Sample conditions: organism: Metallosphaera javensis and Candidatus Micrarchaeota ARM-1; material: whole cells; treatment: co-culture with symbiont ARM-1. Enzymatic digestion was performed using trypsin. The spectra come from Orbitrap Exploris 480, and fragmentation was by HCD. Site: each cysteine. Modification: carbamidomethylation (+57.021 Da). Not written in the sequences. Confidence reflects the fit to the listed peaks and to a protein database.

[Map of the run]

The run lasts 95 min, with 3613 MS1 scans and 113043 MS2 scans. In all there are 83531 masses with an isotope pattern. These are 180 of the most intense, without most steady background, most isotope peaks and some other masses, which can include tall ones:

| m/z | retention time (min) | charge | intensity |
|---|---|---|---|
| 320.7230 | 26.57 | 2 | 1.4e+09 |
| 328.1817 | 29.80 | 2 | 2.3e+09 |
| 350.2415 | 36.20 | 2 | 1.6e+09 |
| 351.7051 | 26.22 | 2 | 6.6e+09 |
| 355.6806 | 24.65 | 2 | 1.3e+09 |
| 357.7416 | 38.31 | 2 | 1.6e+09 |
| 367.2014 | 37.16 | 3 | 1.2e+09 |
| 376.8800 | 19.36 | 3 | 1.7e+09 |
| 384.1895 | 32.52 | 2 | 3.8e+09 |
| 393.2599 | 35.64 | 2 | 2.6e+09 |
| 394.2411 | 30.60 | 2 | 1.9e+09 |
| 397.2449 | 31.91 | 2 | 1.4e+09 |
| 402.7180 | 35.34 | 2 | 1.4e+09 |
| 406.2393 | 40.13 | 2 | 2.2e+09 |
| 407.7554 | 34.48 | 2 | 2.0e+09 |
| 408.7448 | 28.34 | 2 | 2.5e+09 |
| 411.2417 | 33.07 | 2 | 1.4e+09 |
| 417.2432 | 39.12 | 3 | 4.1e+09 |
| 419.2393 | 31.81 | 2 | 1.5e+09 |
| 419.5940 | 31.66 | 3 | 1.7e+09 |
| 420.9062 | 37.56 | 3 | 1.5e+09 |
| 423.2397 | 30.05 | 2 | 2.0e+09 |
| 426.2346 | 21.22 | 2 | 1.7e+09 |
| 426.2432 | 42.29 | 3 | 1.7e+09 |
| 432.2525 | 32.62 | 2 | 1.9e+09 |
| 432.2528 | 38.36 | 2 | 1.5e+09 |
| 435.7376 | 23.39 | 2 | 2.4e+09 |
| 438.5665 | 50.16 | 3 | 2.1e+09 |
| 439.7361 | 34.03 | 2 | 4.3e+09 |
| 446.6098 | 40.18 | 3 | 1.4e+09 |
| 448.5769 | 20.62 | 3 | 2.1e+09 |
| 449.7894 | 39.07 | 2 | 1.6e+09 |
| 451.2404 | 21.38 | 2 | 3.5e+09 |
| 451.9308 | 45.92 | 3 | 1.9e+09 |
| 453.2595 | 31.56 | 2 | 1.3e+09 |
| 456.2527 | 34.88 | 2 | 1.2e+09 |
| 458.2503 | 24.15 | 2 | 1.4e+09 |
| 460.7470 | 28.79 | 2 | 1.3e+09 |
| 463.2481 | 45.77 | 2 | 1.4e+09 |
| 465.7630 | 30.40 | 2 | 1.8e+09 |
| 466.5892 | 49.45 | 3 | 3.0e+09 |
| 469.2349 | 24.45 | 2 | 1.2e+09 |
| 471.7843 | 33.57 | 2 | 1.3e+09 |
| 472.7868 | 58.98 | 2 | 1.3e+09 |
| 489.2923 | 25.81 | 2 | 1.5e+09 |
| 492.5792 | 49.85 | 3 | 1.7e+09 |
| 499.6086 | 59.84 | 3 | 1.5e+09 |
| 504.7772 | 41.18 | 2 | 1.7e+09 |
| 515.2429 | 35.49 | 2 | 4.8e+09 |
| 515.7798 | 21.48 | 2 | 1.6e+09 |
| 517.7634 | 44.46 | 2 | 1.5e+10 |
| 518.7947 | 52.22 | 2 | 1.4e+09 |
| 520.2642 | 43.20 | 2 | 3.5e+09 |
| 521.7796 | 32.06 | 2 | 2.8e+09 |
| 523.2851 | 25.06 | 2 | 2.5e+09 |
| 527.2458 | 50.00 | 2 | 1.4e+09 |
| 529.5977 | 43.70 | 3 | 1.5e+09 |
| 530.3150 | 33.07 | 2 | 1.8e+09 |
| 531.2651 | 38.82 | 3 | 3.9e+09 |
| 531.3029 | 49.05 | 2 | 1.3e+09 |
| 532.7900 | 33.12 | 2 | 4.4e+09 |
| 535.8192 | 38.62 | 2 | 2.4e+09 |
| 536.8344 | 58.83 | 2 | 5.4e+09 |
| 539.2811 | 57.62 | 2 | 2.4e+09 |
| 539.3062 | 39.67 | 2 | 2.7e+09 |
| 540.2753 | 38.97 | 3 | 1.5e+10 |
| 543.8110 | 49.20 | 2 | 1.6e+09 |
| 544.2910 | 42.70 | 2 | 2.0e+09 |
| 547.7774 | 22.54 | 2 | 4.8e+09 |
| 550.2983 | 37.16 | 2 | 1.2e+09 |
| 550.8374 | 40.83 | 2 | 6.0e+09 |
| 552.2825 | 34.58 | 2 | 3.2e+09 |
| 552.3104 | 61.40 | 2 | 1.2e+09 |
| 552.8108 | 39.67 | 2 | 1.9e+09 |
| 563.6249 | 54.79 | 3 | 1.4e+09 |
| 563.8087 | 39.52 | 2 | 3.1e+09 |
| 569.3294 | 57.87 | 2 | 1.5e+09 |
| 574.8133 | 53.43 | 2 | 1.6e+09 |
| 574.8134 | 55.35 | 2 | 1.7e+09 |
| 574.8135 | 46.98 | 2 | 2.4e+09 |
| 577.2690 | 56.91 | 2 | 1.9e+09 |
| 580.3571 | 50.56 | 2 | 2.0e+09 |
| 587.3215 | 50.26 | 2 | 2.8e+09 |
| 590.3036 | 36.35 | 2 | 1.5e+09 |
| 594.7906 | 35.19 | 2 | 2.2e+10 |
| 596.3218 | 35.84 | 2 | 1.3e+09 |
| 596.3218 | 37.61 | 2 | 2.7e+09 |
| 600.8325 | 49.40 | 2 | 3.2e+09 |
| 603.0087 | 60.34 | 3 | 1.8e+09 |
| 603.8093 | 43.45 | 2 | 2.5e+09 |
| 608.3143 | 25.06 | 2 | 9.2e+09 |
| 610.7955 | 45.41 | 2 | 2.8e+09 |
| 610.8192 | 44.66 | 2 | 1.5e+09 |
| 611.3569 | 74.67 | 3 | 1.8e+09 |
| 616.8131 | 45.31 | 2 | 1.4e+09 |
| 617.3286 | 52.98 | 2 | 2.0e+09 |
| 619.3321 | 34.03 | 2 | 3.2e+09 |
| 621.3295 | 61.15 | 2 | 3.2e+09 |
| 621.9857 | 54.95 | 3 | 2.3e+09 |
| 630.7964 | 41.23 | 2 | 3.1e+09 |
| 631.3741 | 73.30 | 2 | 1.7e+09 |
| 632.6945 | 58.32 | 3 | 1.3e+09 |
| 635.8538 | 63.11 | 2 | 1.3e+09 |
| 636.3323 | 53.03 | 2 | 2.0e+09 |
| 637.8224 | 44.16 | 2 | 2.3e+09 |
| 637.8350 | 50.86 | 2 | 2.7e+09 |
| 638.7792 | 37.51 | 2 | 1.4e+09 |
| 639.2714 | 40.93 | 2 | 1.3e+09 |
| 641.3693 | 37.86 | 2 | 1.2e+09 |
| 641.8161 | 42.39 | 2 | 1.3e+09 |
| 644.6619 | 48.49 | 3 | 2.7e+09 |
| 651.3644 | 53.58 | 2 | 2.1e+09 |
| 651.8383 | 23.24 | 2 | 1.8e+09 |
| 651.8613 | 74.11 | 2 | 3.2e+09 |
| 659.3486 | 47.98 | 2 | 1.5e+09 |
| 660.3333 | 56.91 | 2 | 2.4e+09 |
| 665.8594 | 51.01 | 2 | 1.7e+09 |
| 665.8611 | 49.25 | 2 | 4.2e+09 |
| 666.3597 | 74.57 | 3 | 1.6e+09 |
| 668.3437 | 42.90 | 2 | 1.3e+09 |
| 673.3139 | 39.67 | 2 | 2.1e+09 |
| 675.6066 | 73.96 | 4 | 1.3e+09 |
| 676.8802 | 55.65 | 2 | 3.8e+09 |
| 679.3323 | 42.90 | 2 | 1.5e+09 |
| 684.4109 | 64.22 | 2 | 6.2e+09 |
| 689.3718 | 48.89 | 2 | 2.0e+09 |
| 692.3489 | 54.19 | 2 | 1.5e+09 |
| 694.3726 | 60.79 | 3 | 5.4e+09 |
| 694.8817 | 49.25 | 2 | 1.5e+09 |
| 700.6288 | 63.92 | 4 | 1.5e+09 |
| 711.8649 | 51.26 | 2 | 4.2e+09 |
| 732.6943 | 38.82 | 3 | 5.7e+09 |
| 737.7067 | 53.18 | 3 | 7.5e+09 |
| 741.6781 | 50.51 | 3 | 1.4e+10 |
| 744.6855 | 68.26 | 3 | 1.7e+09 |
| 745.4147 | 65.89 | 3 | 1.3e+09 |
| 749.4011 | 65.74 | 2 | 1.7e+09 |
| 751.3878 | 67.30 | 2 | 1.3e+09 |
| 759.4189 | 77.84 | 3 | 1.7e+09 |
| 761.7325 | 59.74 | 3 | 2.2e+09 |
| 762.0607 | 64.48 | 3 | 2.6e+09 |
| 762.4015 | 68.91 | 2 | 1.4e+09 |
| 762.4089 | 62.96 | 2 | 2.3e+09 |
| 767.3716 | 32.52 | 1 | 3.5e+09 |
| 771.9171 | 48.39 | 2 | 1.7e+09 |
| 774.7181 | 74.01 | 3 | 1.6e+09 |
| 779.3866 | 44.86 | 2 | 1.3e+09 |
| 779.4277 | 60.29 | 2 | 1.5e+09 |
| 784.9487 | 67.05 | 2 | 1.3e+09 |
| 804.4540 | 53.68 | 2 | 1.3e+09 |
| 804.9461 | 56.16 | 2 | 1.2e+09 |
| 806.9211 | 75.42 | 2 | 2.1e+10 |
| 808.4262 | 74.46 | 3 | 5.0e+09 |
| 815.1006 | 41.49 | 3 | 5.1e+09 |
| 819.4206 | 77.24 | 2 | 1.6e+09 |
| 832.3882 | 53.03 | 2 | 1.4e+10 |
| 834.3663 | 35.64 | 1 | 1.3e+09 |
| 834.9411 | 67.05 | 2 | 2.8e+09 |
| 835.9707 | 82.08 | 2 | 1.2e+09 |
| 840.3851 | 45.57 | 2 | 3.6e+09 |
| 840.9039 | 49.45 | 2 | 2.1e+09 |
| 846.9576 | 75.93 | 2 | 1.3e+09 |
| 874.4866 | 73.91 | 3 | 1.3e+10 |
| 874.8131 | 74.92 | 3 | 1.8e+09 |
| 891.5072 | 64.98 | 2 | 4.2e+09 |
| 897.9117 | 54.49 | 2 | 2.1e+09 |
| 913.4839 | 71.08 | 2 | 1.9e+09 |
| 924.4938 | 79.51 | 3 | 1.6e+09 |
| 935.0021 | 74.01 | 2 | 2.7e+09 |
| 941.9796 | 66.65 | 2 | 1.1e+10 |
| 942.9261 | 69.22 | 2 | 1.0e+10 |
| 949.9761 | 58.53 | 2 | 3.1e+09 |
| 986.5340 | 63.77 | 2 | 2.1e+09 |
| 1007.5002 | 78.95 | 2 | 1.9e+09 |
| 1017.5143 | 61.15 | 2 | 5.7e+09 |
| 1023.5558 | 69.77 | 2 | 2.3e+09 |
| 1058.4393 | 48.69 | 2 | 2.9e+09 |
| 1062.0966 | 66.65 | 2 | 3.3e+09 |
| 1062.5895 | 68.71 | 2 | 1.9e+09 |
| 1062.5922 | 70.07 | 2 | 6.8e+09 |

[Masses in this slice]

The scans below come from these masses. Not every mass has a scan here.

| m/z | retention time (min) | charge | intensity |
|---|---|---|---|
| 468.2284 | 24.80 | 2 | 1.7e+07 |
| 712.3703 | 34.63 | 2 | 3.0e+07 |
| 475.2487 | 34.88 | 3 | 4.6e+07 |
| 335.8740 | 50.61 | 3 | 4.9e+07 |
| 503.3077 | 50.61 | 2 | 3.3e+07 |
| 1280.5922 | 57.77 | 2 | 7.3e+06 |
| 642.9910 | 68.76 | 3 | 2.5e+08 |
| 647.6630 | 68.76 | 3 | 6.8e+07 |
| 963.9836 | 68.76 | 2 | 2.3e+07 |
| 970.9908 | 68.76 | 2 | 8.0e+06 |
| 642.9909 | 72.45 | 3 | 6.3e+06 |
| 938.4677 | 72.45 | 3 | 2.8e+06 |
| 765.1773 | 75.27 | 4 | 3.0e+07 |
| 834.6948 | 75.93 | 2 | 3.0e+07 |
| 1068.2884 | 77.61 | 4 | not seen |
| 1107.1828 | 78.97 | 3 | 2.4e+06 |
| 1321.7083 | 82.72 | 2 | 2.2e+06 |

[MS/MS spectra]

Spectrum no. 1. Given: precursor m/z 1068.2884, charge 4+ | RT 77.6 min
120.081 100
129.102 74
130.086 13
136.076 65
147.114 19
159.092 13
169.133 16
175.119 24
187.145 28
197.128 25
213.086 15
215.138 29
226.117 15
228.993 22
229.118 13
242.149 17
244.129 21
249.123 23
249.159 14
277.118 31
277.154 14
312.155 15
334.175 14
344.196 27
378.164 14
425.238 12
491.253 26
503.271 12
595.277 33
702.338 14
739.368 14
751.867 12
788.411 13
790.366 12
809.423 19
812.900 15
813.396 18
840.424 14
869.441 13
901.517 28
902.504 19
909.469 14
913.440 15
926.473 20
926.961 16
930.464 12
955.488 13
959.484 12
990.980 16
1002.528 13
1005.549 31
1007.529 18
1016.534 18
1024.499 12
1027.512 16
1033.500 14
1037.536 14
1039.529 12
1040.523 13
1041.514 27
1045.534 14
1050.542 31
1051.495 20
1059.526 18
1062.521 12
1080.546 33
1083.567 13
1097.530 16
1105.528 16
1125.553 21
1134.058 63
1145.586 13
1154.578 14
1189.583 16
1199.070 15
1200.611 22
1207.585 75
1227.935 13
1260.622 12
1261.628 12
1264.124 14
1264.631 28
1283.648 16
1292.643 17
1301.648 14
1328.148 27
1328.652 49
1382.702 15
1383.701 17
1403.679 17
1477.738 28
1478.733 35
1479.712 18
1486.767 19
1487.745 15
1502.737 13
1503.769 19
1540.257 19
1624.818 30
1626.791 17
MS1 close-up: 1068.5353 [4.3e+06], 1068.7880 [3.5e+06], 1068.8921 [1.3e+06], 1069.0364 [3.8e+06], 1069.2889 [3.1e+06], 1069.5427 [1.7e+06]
Explained peaks: 120.081 imm F, 129.102 y1-H2O, 130.086 y1-NH3, 147.114 y1, 187.145 a2, 197.128 b2-H2O, 213.086 internal-PD, 215.138 b2, 229.118 internal-EV, 242.149 internal-LQ, 244.129 y2-H2O, 249.123 internal-TF, 277.118 internal-FE, 312.155 internal-PDV, 344.196 b3-H2O, 378.164 internal-TFE, 425.238 internal-PDVI, 491.253 b4, 702.338 b13^2, 739.368 y12^2, 751.867 b14^2, 788.411 y6, 812.900 y13^2, 813.396 y13^2+i, 869.441 y14^2, 901.517 y7, 926.473 y15^2, 930.464 b9-H2O, 990.980 y16^2, 1002.528 b19^2, 1016.534 y8, 1041.514 y17^2, 1105.528 y18^2, 1125.553 y19-NH3^2, 1134.058 y19^2, 1145.586 b22^2, 1199.070 y20-NH3^2, 1207.585 y20^2, 1260.622 y34^3, 1264.124 y21^2, 1264.631 y21^2+i, 1292.643 y10, 1328.148 y23^2, 1328.652 y23^2+i, 1403.679 b13, 1477.738 y12, 1478.733 y12+i, 1502.737 b14, 1540.257 y27^2, 1624.818 y13
Best match: LTFEVDGSVDKPDVIGAIFGQTENLFGQEFDLRELQDK
ID confidence: confident

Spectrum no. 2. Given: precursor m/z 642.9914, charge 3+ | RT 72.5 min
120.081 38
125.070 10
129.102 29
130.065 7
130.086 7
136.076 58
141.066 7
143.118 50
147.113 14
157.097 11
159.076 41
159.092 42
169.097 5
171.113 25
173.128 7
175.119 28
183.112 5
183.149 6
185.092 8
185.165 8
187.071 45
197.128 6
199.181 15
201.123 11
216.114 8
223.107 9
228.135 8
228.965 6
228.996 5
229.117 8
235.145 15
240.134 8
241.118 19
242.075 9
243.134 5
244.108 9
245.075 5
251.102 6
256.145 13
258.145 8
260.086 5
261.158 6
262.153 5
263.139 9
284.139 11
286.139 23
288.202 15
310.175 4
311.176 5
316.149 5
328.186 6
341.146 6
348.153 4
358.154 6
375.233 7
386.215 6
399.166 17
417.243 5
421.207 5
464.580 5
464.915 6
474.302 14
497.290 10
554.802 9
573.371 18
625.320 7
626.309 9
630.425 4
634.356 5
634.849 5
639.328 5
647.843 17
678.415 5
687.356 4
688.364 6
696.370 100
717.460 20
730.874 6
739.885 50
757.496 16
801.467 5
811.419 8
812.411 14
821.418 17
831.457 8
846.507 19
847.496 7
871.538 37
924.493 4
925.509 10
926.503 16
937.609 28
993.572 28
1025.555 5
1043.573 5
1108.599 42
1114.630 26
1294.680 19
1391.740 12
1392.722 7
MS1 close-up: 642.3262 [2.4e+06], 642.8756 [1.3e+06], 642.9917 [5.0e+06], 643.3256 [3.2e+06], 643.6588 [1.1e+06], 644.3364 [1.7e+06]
Explained peaks: 136.076 imm Y, 159.076 a2, 159.092 imm W, 175.119 y1, 187.071 b2, 258.145 a3, 286.139 b3, 288.202 y2, 348.153 internal-YSP, 421.207 internal-AVYS, 554.802 y9^2, 639.328 y10-NH3^2, 647.843 y10^2, 696.370 y11^2, 730.874 y12-H2O^2, 739.885 y12^2, 812.411 y13-H2O^2, 821.418 y13^2, 1108.599 y9, 1294.680 y10, 1391.740 y11
Best match: DAVYSPWEYESALKLR
ID confidence: confident

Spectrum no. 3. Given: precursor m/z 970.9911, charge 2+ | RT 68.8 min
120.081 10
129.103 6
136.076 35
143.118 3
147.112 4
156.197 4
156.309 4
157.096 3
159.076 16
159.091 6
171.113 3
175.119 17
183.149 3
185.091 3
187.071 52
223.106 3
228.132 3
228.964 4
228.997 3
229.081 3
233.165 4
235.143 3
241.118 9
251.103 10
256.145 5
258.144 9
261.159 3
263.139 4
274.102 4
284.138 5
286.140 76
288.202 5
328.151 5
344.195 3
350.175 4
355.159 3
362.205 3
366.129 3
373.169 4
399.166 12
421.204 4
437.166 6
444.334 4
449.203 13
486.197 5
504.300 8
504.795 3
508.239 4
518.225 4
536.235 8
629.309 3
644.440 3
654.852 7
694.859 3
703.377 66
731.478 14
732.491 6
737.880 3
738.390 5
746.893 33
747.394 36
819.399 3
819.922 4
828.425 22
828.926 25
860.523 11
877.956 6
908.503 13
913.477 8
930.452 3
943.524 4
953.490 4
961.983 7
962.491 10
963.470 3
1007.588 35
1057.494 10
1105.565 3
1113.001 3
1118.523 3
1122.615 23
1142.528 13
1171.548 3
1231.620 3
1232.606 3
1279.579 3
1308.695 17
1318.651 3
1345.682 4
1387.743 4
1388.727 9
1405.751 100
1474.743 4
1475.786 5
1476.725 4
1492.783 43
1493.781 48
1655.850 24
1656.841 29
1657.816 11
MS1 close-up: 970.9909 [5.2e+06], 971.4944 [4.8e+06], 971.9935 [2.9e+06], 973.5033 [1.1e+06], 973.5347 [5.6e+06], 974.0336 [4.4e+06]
Against scan 2, the neutral mass is about 14.02 Da heavier. Recurring here: that scan's b2, b3, y1 and y2. Shifted by that mass, divided by the ion's charge: scan 2's y9 to 1122.615, y10 to 1308.695, y10^2 to 654.852, y11 to 1405.751, y11^2 to 703.377.
Explained peaks: 136.076 imm Y, 143.118 internal-AV-CO, 157.096 internal-SP-CO, 159.076 a2, 159.091 imm W, 171.113 internal-AV, 175.119 y1, 185.091 internal-SP, 187.071 b2, 223.106 internal-YS-CO, 235.143 internal-VY-CO, 251.103 internal-YS, 256.145 internal-PW-CO, 258.144 a3, 263.139 internal-VY, 284.138 internal-PW, 286.140 b3, 288.202 y2, 449.203 b4, 508.239 a5, 518.225 b5-H2O, 536.235 b5, 654.852 y10^2, 694.859 y11-NH3^2, 703.377 y11^2, 746.893 y12^2, 747.394 y12^2+i, 828.425 y13^2, 828.926 y13^2+i, 877.956 y14^2, 913.477 y15^2, 961.983 parent-H2O^2, 962.491 parent-H2O^2+i, 1122.615 y9, 1308.695 y10, 1387.743 y11-H2O, 1388.727 y11-NH3, 1405.751 y11, 1492.783 y12, 1493.781 y12+i, 1655.850 y13, 1656.841 y13+i
Best match: DAVYSPWEYESALK[Methyl]LR
ID confidence: tentative
Close rivals: DAVYSPWE[Methyl]YESALKLR (doubtful); DAVYSPWEYE[Methyl]SALKLR (doubtful)

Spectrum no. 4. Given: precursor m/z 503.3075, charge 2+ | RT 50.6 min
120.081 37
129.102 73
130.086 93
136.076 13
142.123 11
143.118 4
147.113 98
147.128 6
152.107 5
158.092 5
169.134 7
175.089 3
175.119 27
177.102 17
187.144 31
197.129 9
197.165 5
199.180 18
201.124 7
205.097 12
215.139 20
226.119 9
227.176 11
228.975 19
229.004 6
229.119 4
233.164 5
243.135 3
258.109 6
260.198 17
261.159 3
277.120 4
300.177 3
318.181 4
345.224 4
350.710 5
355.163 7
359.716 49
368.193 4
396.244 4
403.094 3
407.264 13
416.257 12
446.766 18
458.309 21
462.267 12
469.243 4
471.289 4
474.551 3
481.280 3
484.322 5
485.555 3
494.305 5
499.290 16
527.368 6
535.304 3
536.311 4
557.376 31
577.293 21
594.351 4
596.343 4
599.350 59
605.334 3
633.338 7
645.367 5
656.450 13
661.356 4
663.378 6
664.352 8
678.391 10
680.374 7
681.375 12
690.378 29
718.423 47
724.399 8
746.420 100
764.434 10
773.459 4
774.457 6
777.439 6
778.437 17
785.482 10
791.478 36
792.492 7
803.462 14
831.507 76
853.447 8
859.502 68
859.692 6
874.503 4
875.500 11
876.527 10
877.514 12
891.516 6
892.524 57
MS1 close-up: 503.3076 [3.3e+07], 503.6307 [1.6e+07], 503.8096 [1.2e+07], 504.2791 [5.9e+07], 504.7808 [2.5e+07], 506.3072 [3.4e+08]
Explained peaks: 120.081 imm F, 129.102 y1-H2O, 130.086 y1-NH3, 147.113 y1, 187.144 a2, 197.129 b2-H2O, 215.139 b2, 233.164 internal-FL-CO, 260.198 y2, 261.159 internal-FL, 300.177 b5^2, 396.244 y6^2, 407.264 y3, 446.766 y7^2, 484.322 b4, 494.305 parent-H2O^2, 599.350 b5, 678.391 y5, 718.423 a6, 746.420 b6, 773.459 y6-H2O, 774.457 y6-NH3, 791.478 y6, 831.507 a7, 859.502 b7, 874.503 y7-H2O, 875.500 y7-NH3, 892.524 y7
Best match: LTIRDFLK
ID confidence: confident

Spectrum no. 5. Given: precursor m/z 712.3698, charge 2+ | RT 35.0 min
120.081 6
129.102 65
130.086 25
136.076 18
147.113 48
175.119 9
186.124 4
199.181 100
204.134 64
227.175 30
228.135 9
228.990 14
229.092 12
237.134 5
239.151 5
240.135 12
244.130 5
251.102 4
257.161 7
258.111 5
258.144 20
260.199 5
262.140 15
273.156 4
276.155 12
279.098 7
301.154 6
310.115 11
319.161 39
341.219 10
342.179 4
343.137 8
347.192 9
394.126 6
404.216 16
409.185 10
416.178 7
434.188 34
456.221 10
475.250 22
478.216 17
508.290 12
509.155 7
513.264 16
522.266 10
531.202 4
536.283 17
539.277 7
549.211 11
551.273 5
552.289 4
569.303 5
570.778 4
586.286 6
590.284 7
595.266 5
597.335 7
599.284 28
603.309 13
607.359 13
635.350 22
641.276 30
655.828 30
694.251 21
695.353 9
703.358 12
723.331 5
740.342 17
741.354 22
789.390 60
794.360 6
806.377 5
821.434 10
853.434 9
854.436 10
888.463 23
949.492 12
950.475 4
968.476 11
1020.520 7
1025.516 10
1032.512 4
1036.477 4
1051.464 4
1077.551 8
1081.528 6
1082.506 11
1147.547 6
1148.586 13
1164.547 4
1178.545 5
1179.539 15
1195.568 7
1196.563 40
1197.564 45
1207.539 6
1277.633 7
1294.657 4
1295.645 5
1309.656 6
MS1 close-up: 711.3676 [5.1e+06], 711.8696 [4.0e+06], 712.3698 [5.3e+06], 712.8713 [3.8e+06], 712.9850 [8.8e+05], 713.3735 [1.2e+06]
Explained peaks: 129.102 y1-H2O, 130.086 y1-NH3, 147.113 y1, 199.181 a2, 227.175 b2, 237.134 internal-HV, 258.111 internal-GAE, 258.144 y2-H2O, 276.155 y2, 310.115 internal-GDH, 347.192 y3, 404.216 y4, 409.185 internal-GDHV, 475.250 y5, 508.290 a5, 513.264 y9^2, 536.283 b5, 539.277 b10^2, 551.273 internal-HVWQ, 570.778 y10^2, 586.286 y6-NH3, 590.284 y11-H2O^2, 599.284 y11^2, 603.309 y6, 607.359 a6, 635.350 b6, 655.828 y12^2, 703.358 parent-H2O^2, 789.390 y7, 821.434 b7, 888.463 y8, 949.492 b8, 1020.520 b9, 1025.516 y9, 1077.551 b10, 1148.586 b11, 1197.564 y11, 1277.633 b12
Best match: LLGDHVWQAGAEK
ID confidence: confident

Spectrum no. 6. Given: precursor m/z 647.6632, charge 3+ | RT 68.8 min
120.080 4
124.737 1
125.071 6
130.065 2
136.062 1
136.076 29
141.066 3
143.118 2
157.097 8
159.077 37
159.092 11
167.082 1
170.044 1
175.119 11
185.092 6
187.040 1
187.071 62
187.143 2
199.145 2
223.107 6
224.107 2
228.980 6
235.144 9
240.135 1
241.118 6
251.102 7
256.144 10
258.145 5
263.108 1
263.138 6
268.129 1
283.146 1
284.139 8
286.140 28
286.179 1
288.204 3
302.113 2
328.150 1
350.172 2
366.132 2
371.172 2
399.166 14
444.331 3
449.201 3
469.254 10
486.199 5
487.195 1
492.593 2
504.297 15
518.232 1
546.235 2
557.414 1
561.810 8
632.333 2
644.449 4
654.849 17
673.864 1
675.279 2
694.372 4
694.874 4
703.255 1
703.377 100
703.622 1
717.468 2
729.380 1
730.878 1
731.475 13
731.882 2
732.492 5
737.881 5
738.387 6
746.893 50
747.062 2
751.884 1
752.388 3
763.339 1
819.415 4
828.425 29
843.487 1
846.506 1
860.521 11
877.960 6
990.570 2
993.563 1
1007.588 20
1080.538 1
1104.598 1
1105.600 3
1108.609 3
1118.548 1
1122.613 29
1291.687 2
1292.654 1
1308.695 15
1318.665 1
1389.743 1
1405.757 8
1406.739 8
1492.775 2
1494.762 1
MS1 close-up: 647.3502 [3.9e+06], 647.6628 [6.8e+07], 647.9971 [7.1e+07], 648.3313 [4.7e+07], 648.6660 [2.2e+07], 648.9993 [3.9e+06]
Relative to scan 2, this peptide measures about 14.02 Da heavier. Shared peaks include scan 2's b2, b3, y1 and y2. Moved by the same mass, divided by the ion's charge: scan 2's y9 to 1122.613, y9^2 to 561.810, y10 to 1308.695, y10^2 to 654.849, y11 to 1405.757.
Explained peaks: 136.076 imm Y, 157.097 internal-SP-CO, 159.077 a2, 159.092 imm W, 167.082 internal-SP-H2O, 175.119 y1, 185.092 internal-SP, 187.071 b2, 223.107 internal-YS-CO, 235.144 internal-VY-CO, 251.102 internal-YS, 256.144 internal-PW-CO, 258.145 a3, 263.138 internal-VY, 268.129 b3-H2O, 284.139 internal-PW, 286.140 b3, 288.204 y2, 350.172 internal-VYS, 371.172 internal-SPW, 449.201 b4, 561.810 y9^2, 654.849 y10^2, 694.372 y11-H2O^2, 694.874 y11-H2O^2+i, 703.377 y11^2, 737.881 y12-H2O^2, 738.387 y12-H2O^2+i, 746.893 y12^2, 819.415 y13-H2O^2, 828.425 y13^2, 877.960 y14^2, 993.563 y8, 1104.598 y9-H2O, 1122.613 y9, 1308.695 y10, 1405.757 y11, 1492.775 y12
Best match: DAVYSPWEYESALK[Methyl]LR
ID confidence: tentative
Close rivals: DAVYSPWEYE[Methyl]SALKLR (doubtful)

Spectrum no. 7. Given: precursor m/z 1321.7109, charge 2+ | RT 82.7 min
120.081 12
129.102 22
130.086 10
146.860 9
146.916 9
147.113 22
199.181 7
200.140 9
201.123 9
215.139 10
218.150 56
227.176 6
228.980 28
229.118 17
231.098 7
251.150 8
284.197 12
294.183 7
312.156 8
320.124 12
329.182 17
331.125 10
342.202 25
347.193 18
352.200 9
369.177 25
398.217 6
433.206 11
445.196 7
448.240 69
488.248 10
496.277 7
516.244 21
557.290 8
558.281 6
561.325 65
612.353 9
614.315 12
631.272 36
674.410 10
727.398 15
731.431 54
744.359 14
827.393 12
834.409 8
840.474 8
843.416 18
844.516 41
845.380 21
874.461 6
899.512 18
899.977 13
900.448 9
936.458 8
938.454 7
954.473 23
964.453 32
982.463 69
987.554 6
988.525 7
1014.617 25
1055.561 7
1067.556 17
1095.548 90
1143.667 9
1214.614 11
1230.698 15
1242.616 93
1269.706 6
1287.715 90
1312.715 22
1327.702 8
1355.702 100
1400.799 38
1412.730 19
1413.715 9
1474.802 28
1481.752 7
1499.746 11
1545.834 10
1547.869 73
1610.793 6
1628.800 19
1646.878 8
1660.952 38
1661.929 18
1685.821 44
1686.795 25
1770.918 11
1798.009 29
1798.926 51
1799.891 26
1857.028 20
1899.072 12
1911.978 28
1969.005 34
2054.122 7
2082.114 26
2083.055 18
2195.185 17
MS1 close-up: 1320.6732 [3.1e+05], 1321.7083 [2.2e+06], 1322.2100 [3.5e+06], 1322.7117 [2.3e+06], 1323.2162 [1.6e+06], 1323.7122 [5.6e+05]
Explained peaks: 120.081 imm F, 129.102 y1-H2O, 130.086 y1-NH3, 147.113 y1, 201.123 a2, 229.118 b2, 294.183 y2, 342.202 b3, 988.525 y8, 1312.715 parent-H2O^2, 1474.802 y12, 1545.834 y13, 1646.878 y14, 1857.028 y16
Best match: EVLLDTDPLTAPIYLSIMSYIFK
ID confidence: fairly confident

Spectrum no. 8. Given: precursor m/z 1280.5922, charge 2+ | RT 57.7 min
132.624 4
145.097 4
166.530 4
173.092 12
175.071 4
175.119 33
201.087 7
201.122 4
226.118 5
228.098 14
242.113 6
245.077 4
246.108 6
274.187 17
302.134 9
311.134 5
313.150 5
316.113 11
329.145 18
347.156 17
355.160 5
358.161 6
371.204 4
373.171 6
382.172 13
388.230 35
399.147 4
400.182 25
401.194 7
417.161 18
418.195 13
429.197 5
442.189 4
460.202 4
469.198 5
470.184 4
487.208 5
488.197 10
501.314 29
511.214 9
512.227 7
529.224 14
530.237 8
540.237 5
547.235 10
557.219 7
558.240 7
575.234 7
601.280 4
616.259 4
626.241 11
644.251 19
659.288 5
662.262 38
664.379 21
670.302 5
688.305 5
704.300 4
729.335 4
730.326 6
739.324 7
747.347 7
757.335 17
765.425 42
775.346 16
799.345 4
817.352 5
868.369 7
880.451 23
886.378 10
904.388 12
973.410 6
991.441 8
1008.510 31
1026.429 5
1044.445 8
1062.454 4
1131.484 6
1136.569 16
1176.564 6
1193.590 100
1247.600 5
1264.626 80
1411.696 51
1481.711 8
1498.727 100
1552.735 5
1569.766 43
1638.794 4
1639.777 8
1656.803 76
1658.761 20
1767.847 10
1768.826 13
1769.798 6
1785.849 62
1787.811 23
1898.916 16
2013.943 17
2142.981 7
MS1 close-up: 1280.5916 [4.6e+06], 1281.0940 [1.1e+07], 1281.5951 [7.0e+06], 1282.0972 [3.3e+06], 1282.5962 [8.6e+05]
Explained peaks: 145.097 internal-AT-CO, 173.092 internal-AT, 175.071 b2, 175.119 y1, 201.087 internal-AE, 228.098 b3-H2O, 245.077 internal-ED, 246.108 b3, 274.187 y2, 302.134 internal-TAE, 316.113 internal-AED, 329.145 b4-H2O, 347.156 b4, 358.161 internal-EDI, 371.204 y3-NH3, 373.171 internal-ATAE, 388.230 y3, 400.182 b5-H2O, 417.161 internal-TAED, 418.195 b5, 429.197 internal-AEDI, 501.314 y4, 529.224 b6-H2O, 547.235 b6, 644.251 b7-H2O, 662.262 b7, 664.379 y5, 747.347 a8, 757.335 b8-H2O, 765.425 y6, 775.346 b8, 880.451 y7, 886.378 b9-H2O, 904.388 b9, 973.410 b10-H2O, 1008.510 y8, 1044.445 b11-H2O, 1062.454 b11, 1131.484 b12-H2O, 1136.569 y9, 1176.564 y10-NH3, 1193.590 y10, 1247.600 y11-NH3, 1264.626 y11, 1411.696 y12, 1481.711 y13-NH3, 1498.727 y13, 1552.735 y14-NH3, 1569.766 y14, 1638.794 y15-H2O, 1639.777 y15-NH3, 1656.803 y15, 1768.826 y16-NH3, 1785.849 y16, 1898.916 y17, 2013.943 y18, 2142.981 y19
Best match: SSATAEDIESASFAGQQDTYLNVR
ID confidence: confident

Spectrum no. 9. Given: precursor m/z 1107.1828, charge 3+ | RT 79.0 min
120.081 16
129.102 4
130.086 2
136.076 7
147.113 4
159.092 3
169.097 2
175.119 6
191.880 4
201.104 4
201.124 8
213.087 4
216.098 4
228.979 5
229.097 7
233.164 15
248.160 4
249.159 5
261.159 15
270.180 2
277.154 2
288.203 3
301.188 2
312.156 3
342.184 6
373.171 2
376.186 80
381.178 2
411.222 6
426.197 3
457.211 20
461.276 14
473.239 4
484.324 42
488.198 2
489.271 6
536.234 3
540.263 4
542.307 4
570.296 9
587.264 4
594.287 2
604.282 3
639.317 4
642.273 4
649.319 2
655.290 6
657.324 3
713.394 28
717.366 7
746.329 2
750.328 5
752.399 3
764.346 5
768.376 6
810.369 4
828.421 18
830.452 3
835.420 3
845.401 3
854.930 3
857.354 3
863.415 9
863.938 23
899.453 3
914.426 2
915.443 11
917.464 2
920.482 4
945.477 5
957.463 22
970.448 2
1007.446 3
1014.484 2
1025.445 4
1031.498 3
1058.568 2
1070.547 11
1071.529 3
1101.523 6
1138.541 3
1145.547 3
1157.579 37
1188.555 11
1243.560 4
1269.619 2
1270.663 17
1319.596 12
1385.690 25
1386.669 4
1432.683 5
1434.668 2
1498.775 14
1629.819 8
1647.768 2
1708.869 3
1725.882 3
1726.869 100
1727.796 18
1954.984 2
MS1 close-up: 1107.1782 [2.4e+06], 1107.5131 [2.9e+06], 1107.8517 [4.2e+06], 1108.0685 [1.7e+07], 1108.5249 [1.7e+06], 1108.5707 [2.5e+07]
Explained peaks: 120.081 imm F, 129.102 y1-H2O, 130.086 y1-NH3, 136.076 imm Y, 147.113 y1, 159.092 imm W, 248.160 y2, 249.159 a2, 277.154 b2, 312.156 internal-DVP, 373.171 internal-IGSD, 376.186 internal-FLD, 381.178 internal-PAPD, 411.222 y3, 426.197 internal-PDVN, 536.234 b5, 540.263 y4, 594.287 internal-PAPDVN, 642.273 internal-PDVNTD, 649.319 b6, 655.290 y5, 746.329 b7-H2O, 764.346 b7, 768.376 y6, 835.420 a8, 845.401 b8-H2O, 863.415 b8, 915.443 y7, 1031.498 b10, 1101.523 y8, 1188.555 y9, 1319.596 y10, 1432.683 y11, 1647.768 y13
Best match: YIGSDIDVPAPDVNTDSQIMSWFLDEYTK
ID confidence: confident

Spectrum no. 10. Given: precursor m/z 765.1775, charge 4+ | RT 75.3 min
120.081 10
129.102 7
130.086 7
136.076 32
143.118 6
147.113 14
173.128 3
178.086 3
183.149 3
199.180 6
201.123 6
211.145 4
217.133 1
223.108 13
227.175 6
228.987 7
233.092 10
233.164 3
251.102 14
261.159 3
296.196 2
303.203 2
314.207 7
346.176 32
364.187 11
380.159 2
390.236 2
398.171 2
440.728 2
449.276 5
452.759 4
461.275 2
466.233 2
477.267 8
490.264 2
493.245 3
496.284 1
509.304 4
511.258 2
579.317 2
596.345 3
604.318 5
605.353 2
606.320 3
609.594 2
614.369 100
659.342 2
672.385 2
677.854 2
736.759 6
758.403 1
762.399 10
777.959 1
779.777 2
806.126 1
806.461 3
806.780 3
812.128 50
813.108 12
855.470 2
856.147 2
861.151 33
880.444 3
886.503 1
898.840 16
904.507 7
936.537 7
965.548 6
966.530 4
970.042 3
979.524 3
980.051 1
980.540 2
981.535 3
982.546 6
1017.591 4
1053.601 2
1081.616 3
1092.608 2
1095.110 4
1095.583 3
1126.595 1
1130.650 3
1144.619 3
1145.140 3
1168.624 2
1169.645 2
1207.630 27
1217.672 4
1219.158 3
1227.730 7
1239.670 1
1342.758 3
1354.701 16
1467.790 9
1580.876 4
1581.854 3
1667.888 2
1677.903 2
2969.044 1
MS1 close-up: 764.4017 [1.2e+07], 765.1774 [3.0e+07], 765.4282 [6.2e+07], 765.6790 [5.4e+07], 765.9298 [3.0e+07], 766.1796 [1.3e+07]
Explained peaks: 120.081 imm F, 129.102 y1-H2O, 130.086 y1-NH3, 136.076 imm Y, 147.113 y1, 173.128 internal-SL-CO, 183.149 internal-PL-CO, 199.180 internal-LL-CO, 201.123 internal-SL, 211.145 internal-PL, 223.108 a2, 227.175 internal-LL, 233.092 b2-H2O, 233.164 internal-LF-CO, 251.102 b2, 261.159 internal-LF, 296.196 internal-SLL-H2O, 303.203 y3, 314.207 internal-SLL, 346.176 b3-H2O, 364.187 b3, 390.236 y4, 449.276 a4, 452.759 y9^2, 461.275 internal-SLLF, 477.267 b4, 509.304 y10^2, 614.369 y12^2, 736.759 y21^3, 762.399 y8, 777.959 y15^2, 779.777 y22^3, 812.128 y23^3, 861.151 b23^3, 886.503 y9-H2O, 898.840 y25^3, 904.507 y9, 936.537 y26^3, 965.548 y27^3, 970.042 y19^2, 1017.591 y10, 1217.672 y23^2, 1227.730 y12, 1342.758 y13
Best match: YSLLFPELRPASEVLDPLIK[Methyl]GVESSGVK
ID confidence: fairly confident

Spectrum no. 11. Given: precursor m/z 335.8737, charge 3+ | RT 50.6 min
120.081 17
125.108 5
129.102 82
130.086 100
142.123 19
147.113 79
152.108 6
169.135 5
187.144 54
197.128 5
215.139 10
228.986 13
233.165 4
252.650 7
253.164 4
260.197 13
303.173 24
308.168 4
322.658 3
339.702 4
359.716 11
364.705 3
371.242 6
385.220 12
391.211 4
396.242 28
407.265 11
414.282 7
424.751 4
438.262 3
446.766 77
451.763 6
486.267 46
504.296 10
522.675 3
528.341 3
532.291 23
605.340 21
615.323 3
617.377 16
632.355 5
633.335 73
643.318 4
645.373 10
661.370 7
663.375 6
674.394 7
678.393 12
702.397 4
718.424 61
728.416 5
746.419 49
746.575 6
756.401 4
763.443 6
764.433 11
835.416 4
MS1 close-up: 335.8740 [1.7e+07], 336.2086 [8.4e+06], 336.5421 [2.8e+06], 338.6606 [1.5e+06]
The same neutral mass as scan 4, at another charge and at about the same time. Recurring here: scan 4's b2, b6, y1, y2, y3, y5, y6^2 and y7^2.
Explained peaks: 120.081 imm F, 129.102 y1-H2O, 130.086 y1-NH3, 147.113 y1, 187.144 a2, 197.128 b2-H2O, 215.139 b2, 260.197 y2, 339.702 y5^2, 364.705 b6-H2O^2, 371.242 internal-TIR, 385.220 internal-IRD, 396.242 y6^2, 407.265 y3, 446.766 y7^2, 486.267 internal-TIRD, 532.291 internal-IRDF, 661.370 y5-NH3, 678.393 y5, 718.424 a6, 728.416 b6-H2O, 746.419 b6
Best match: LTIRDFLK
ID confidence: confident

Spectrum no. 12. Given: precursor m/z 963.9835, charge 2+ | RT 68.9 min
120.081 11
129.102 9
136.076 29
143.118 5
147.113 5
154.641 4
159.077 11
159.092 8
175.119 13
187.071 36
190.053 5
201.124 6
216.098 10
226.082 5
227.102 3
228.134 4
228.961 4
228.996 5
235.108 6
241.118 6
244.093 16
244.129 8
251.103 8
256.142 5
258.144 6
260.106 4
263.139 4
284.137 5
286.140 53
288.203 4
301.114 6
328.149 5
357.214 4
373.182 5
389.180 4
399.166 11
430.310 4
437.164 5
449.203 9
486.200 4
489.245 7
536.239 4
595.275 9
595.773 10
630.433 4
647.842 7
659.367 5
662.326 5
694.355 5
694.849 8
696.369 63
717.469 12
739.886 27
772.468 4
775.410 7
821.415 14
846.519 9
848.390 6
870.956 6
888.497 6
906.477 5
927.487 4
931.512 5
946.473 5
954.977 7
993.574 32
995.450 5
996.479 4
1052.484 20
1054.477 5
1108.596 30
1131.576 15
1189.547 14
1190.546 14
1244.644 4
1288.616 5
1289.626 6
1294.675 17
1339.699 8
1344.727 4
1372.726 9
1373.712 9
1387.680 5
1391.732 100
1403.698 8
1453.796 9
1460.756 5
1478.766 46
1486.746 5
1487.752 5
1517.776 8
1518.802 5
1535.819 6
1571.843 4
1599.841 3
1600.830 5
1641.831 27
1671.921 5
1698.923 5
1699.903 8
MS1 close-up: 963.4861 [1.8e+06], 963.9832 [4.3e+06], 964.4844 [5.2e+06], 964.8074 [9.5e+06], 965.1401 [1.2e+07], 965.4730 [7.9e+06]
Same neutral mass as scan 2, at another charge, but 4 min earlier. Recurring here: that scan's y2, y9, y10, y10^2, y11, y11^2, y12^2 and y13^2.
Explained peaks: 136.076 imm Y, 159.077 a2, 159.092 imm W, 175.119 y1, 187.071 b2, 251.103 internal-YS, 256.142 internal-PW-CO, 258.144 a3, 263.139 internal-VY, 284.137 internal-PW, 286.140 b3, 288.203 y2, 449.203 b4, 536.239 b5, 647.842 y10^2, 696.369 y11^2, 739.886 y12^2, 821.415 y13^2, 870.956 y14^2, 906.477 y15^2, 954.977 parent-H2O^2, 1108.596 y9, 1294.675 y10, 1373.712 y11-H2O, 1391.732 y11, 1460.756 y12-H2O, 1478.766 y12, 1641.831 y13
Best match: DAVYSPWEYESALKLR
ID confidence: confident

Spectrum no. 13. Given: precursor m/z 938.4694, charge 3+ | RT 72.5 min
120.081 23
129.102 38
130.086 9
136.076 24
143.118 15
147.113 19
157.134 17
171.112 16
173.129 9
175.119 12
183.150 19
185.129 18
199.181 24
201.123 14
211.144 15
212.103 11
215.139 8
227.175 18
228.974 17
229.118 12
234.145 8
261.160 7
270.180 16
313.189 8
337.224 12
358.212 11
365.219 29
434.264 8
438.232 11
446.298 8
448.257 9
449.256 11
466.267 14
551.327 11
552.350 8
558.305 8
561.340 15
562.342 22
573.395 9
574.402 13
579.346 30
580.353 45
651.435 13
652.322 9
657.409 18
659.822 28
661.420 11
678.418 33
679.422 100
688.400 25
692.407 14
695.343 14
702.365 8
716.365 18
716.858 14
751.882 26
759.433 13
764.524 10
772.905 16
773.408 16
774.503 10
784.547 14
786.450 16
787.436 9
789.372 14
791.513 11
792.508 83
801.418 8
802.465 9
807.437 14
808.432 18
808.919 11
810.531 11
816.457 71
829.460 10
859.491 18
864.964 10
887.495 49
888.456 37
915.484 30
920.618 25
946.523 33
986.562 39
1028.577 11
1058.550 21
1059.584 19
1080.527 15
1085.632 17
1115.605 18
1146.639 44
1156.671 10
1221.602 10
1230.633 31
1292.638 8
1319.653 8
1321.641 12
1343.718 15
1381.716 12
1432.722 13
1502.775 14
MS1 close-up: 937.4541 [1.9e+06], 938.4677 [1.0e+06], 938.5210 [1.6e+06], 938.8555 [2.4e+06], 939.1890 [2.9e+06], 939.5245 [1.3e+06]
Explained peaks: none
Best match: unassigned

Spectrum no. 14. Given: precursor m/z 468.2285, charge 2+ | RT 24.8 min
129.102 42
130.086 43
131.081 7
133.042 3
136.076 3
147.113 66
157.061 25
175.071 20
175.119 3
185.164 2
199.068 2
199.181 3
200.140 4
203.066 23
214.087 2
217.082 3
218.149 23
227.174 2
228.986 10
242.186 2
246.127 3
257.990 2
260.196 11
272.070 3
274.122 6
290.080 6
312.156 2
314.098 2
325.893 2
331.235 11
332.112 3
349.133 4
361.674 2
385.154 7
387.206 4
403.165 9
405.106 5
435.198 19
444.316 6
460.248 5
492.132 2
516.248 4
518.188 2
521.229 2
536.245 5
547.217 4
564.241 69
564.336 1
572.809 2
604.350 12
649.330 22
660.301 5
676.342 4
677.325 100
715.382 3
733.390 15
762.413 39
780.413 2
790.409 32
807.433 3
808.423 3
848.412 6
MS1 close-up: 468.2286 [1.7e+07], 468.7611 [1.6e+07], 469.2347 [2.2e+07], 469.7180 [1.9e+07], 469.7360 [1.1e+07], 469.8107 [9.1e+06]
Explained peaks: 129.102 y1-H2O, 130.086 y1-NH3, 133.042 imm C(cam), 147.113 y1, 175.071 a2, 200.140 y2-H2O, 203.066 b2, 218.149 y2, 314.098 b3-H2O, 331.235 y3, 332.112 b3, 385.154 internal-ECL-H2O, 387.206 internal-CLI, 403.165 internal-ECL, 405.106 internal-DEC, 444.316 y4, 492.132 b4, 516.248 internal-ECLI, 518.188 internal-DECL, 604.350 y5, 715.382 y6-H2O, 733.390 y6, 848.412 y7
Best match: SDECLIAK
ID confidence: confident

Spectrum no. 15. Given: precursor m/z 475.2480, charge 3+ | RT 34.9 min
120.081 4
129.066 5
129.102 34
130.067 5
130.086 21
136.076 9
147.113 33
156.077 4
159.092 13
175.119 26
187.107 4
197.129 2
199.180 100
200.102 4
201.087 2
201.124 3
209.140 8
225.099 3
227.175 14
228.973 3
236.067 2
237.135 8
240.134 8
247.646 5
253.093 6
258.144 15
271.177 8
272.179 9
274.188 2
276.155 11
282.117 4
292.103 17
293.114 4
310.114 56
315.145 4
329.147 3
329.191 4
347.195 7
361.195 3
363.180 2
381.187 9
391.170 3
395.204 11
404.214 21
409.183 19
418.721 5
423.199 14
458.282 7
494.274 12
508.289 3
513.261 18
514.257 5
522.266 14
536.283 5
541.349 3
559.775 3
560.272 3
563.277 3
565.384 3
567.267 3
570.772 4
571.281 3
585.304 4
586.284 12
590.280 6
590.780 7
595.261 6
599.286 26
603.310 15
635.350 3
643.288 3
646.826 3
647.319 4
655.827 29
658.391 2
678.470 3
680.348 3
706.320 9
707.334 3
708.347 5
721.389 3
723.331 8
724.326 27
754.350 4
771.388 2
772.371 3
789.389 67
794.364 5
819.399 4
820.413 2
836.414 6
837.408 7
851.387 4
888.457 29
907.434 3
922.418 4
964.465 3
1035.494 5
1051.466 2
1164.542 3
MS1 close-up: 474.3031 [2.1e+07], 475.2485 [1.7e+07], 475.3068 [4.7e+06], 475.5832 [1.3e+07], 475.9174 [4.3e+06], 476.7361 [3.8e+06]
The same neutral mass as scan 5, at another charge and at about the same time. Recurring here: that scan's y4, y6, y7, y8, y9^2, y10^2, y11^2 and y12^2.
Explained peaks: 129.066 internal-AG, 129.102 y1-H2O, 130.067 y2-NH3^2, 130.086 y1-NH3, 147.113 y1, 159.092 imm W, 199.180 a2, 200.102 internal-QA, 201.087 internal-AE, 209.140 internal-HV-CO, 225.099 internal-DH-CO, 227.175 b2, 237.135 internal-HV, 253.093 internal-DH, 258.144 y2-H2O, 276.155 y2, 310.114 internal-GDH, 315.145 internal-WQ, 329.147 internal-AGAE, 347.195 y3, 404.214 y4, 409.183 internal-GDHV, 423.199 internal-LGDH, 508.289 a5, 513.261 y9^2, 536.283 b5, 570.772 y10^2, 585.304 y6-H2O, 586.284 y6-NH3, 590.280 y11-H2O^2, 590.780 y11-H2O^2+i, 599.286 y11^2, 603.310 y6, 635.350 b6, 646.826 y12-H2O^2, 647.319 y12-NH3^2, 655.827 y12^2, 789.389 y7, 888.457 y8
Best match: LLGDHVWQAGAEK
ID confidence: confident

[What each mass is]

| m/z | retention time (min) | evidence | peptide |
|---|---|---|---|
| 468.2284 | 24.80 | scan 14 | SDECLIAK |
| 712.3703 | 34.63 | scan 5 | LLGDHVWQAGAEK |
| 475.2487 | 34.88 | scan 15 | LLGDHVWQAGAEK |
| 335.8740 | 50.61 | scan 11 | LTIRDFLK |
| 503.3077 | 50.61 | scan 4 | LTIRDFLK |
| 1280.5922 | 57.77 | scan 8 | SSATAEDIESASFAGQQDTYLNVR |
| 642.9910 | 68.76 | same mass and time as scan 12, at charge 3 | DAVYSPWEYESALKLR |
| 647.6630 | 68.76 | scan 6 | DAVYSPWEYESALK[Methyl]LR (site uncertain) |
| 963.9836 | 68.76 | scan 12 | DAVYSPWEYESALKLR |
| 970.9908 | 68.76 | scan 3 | DAVYSPWEYESALK[Methyl]LR (site uncertain) |
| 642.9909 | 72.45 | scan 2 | DAVYSPWEYESALKLR |
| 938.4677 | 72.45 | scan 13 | unknown |
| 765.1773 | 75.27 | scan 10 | YSLLFPELRPASEVLDPLIK[Methyl]GVESSGVK |
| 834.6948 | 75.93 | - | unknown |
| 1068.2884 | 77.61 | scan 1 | LTFEVDGSVDKPDVIGAIFGQTENLFGQEFDLRELQDK |
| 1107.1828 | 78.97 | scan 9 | YIGSDIDVPAPDVNTDSQIMSWFLDEYTK |
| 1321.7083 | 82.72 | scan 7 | EVLLDTDPLTAPIYLSIMSYIFK |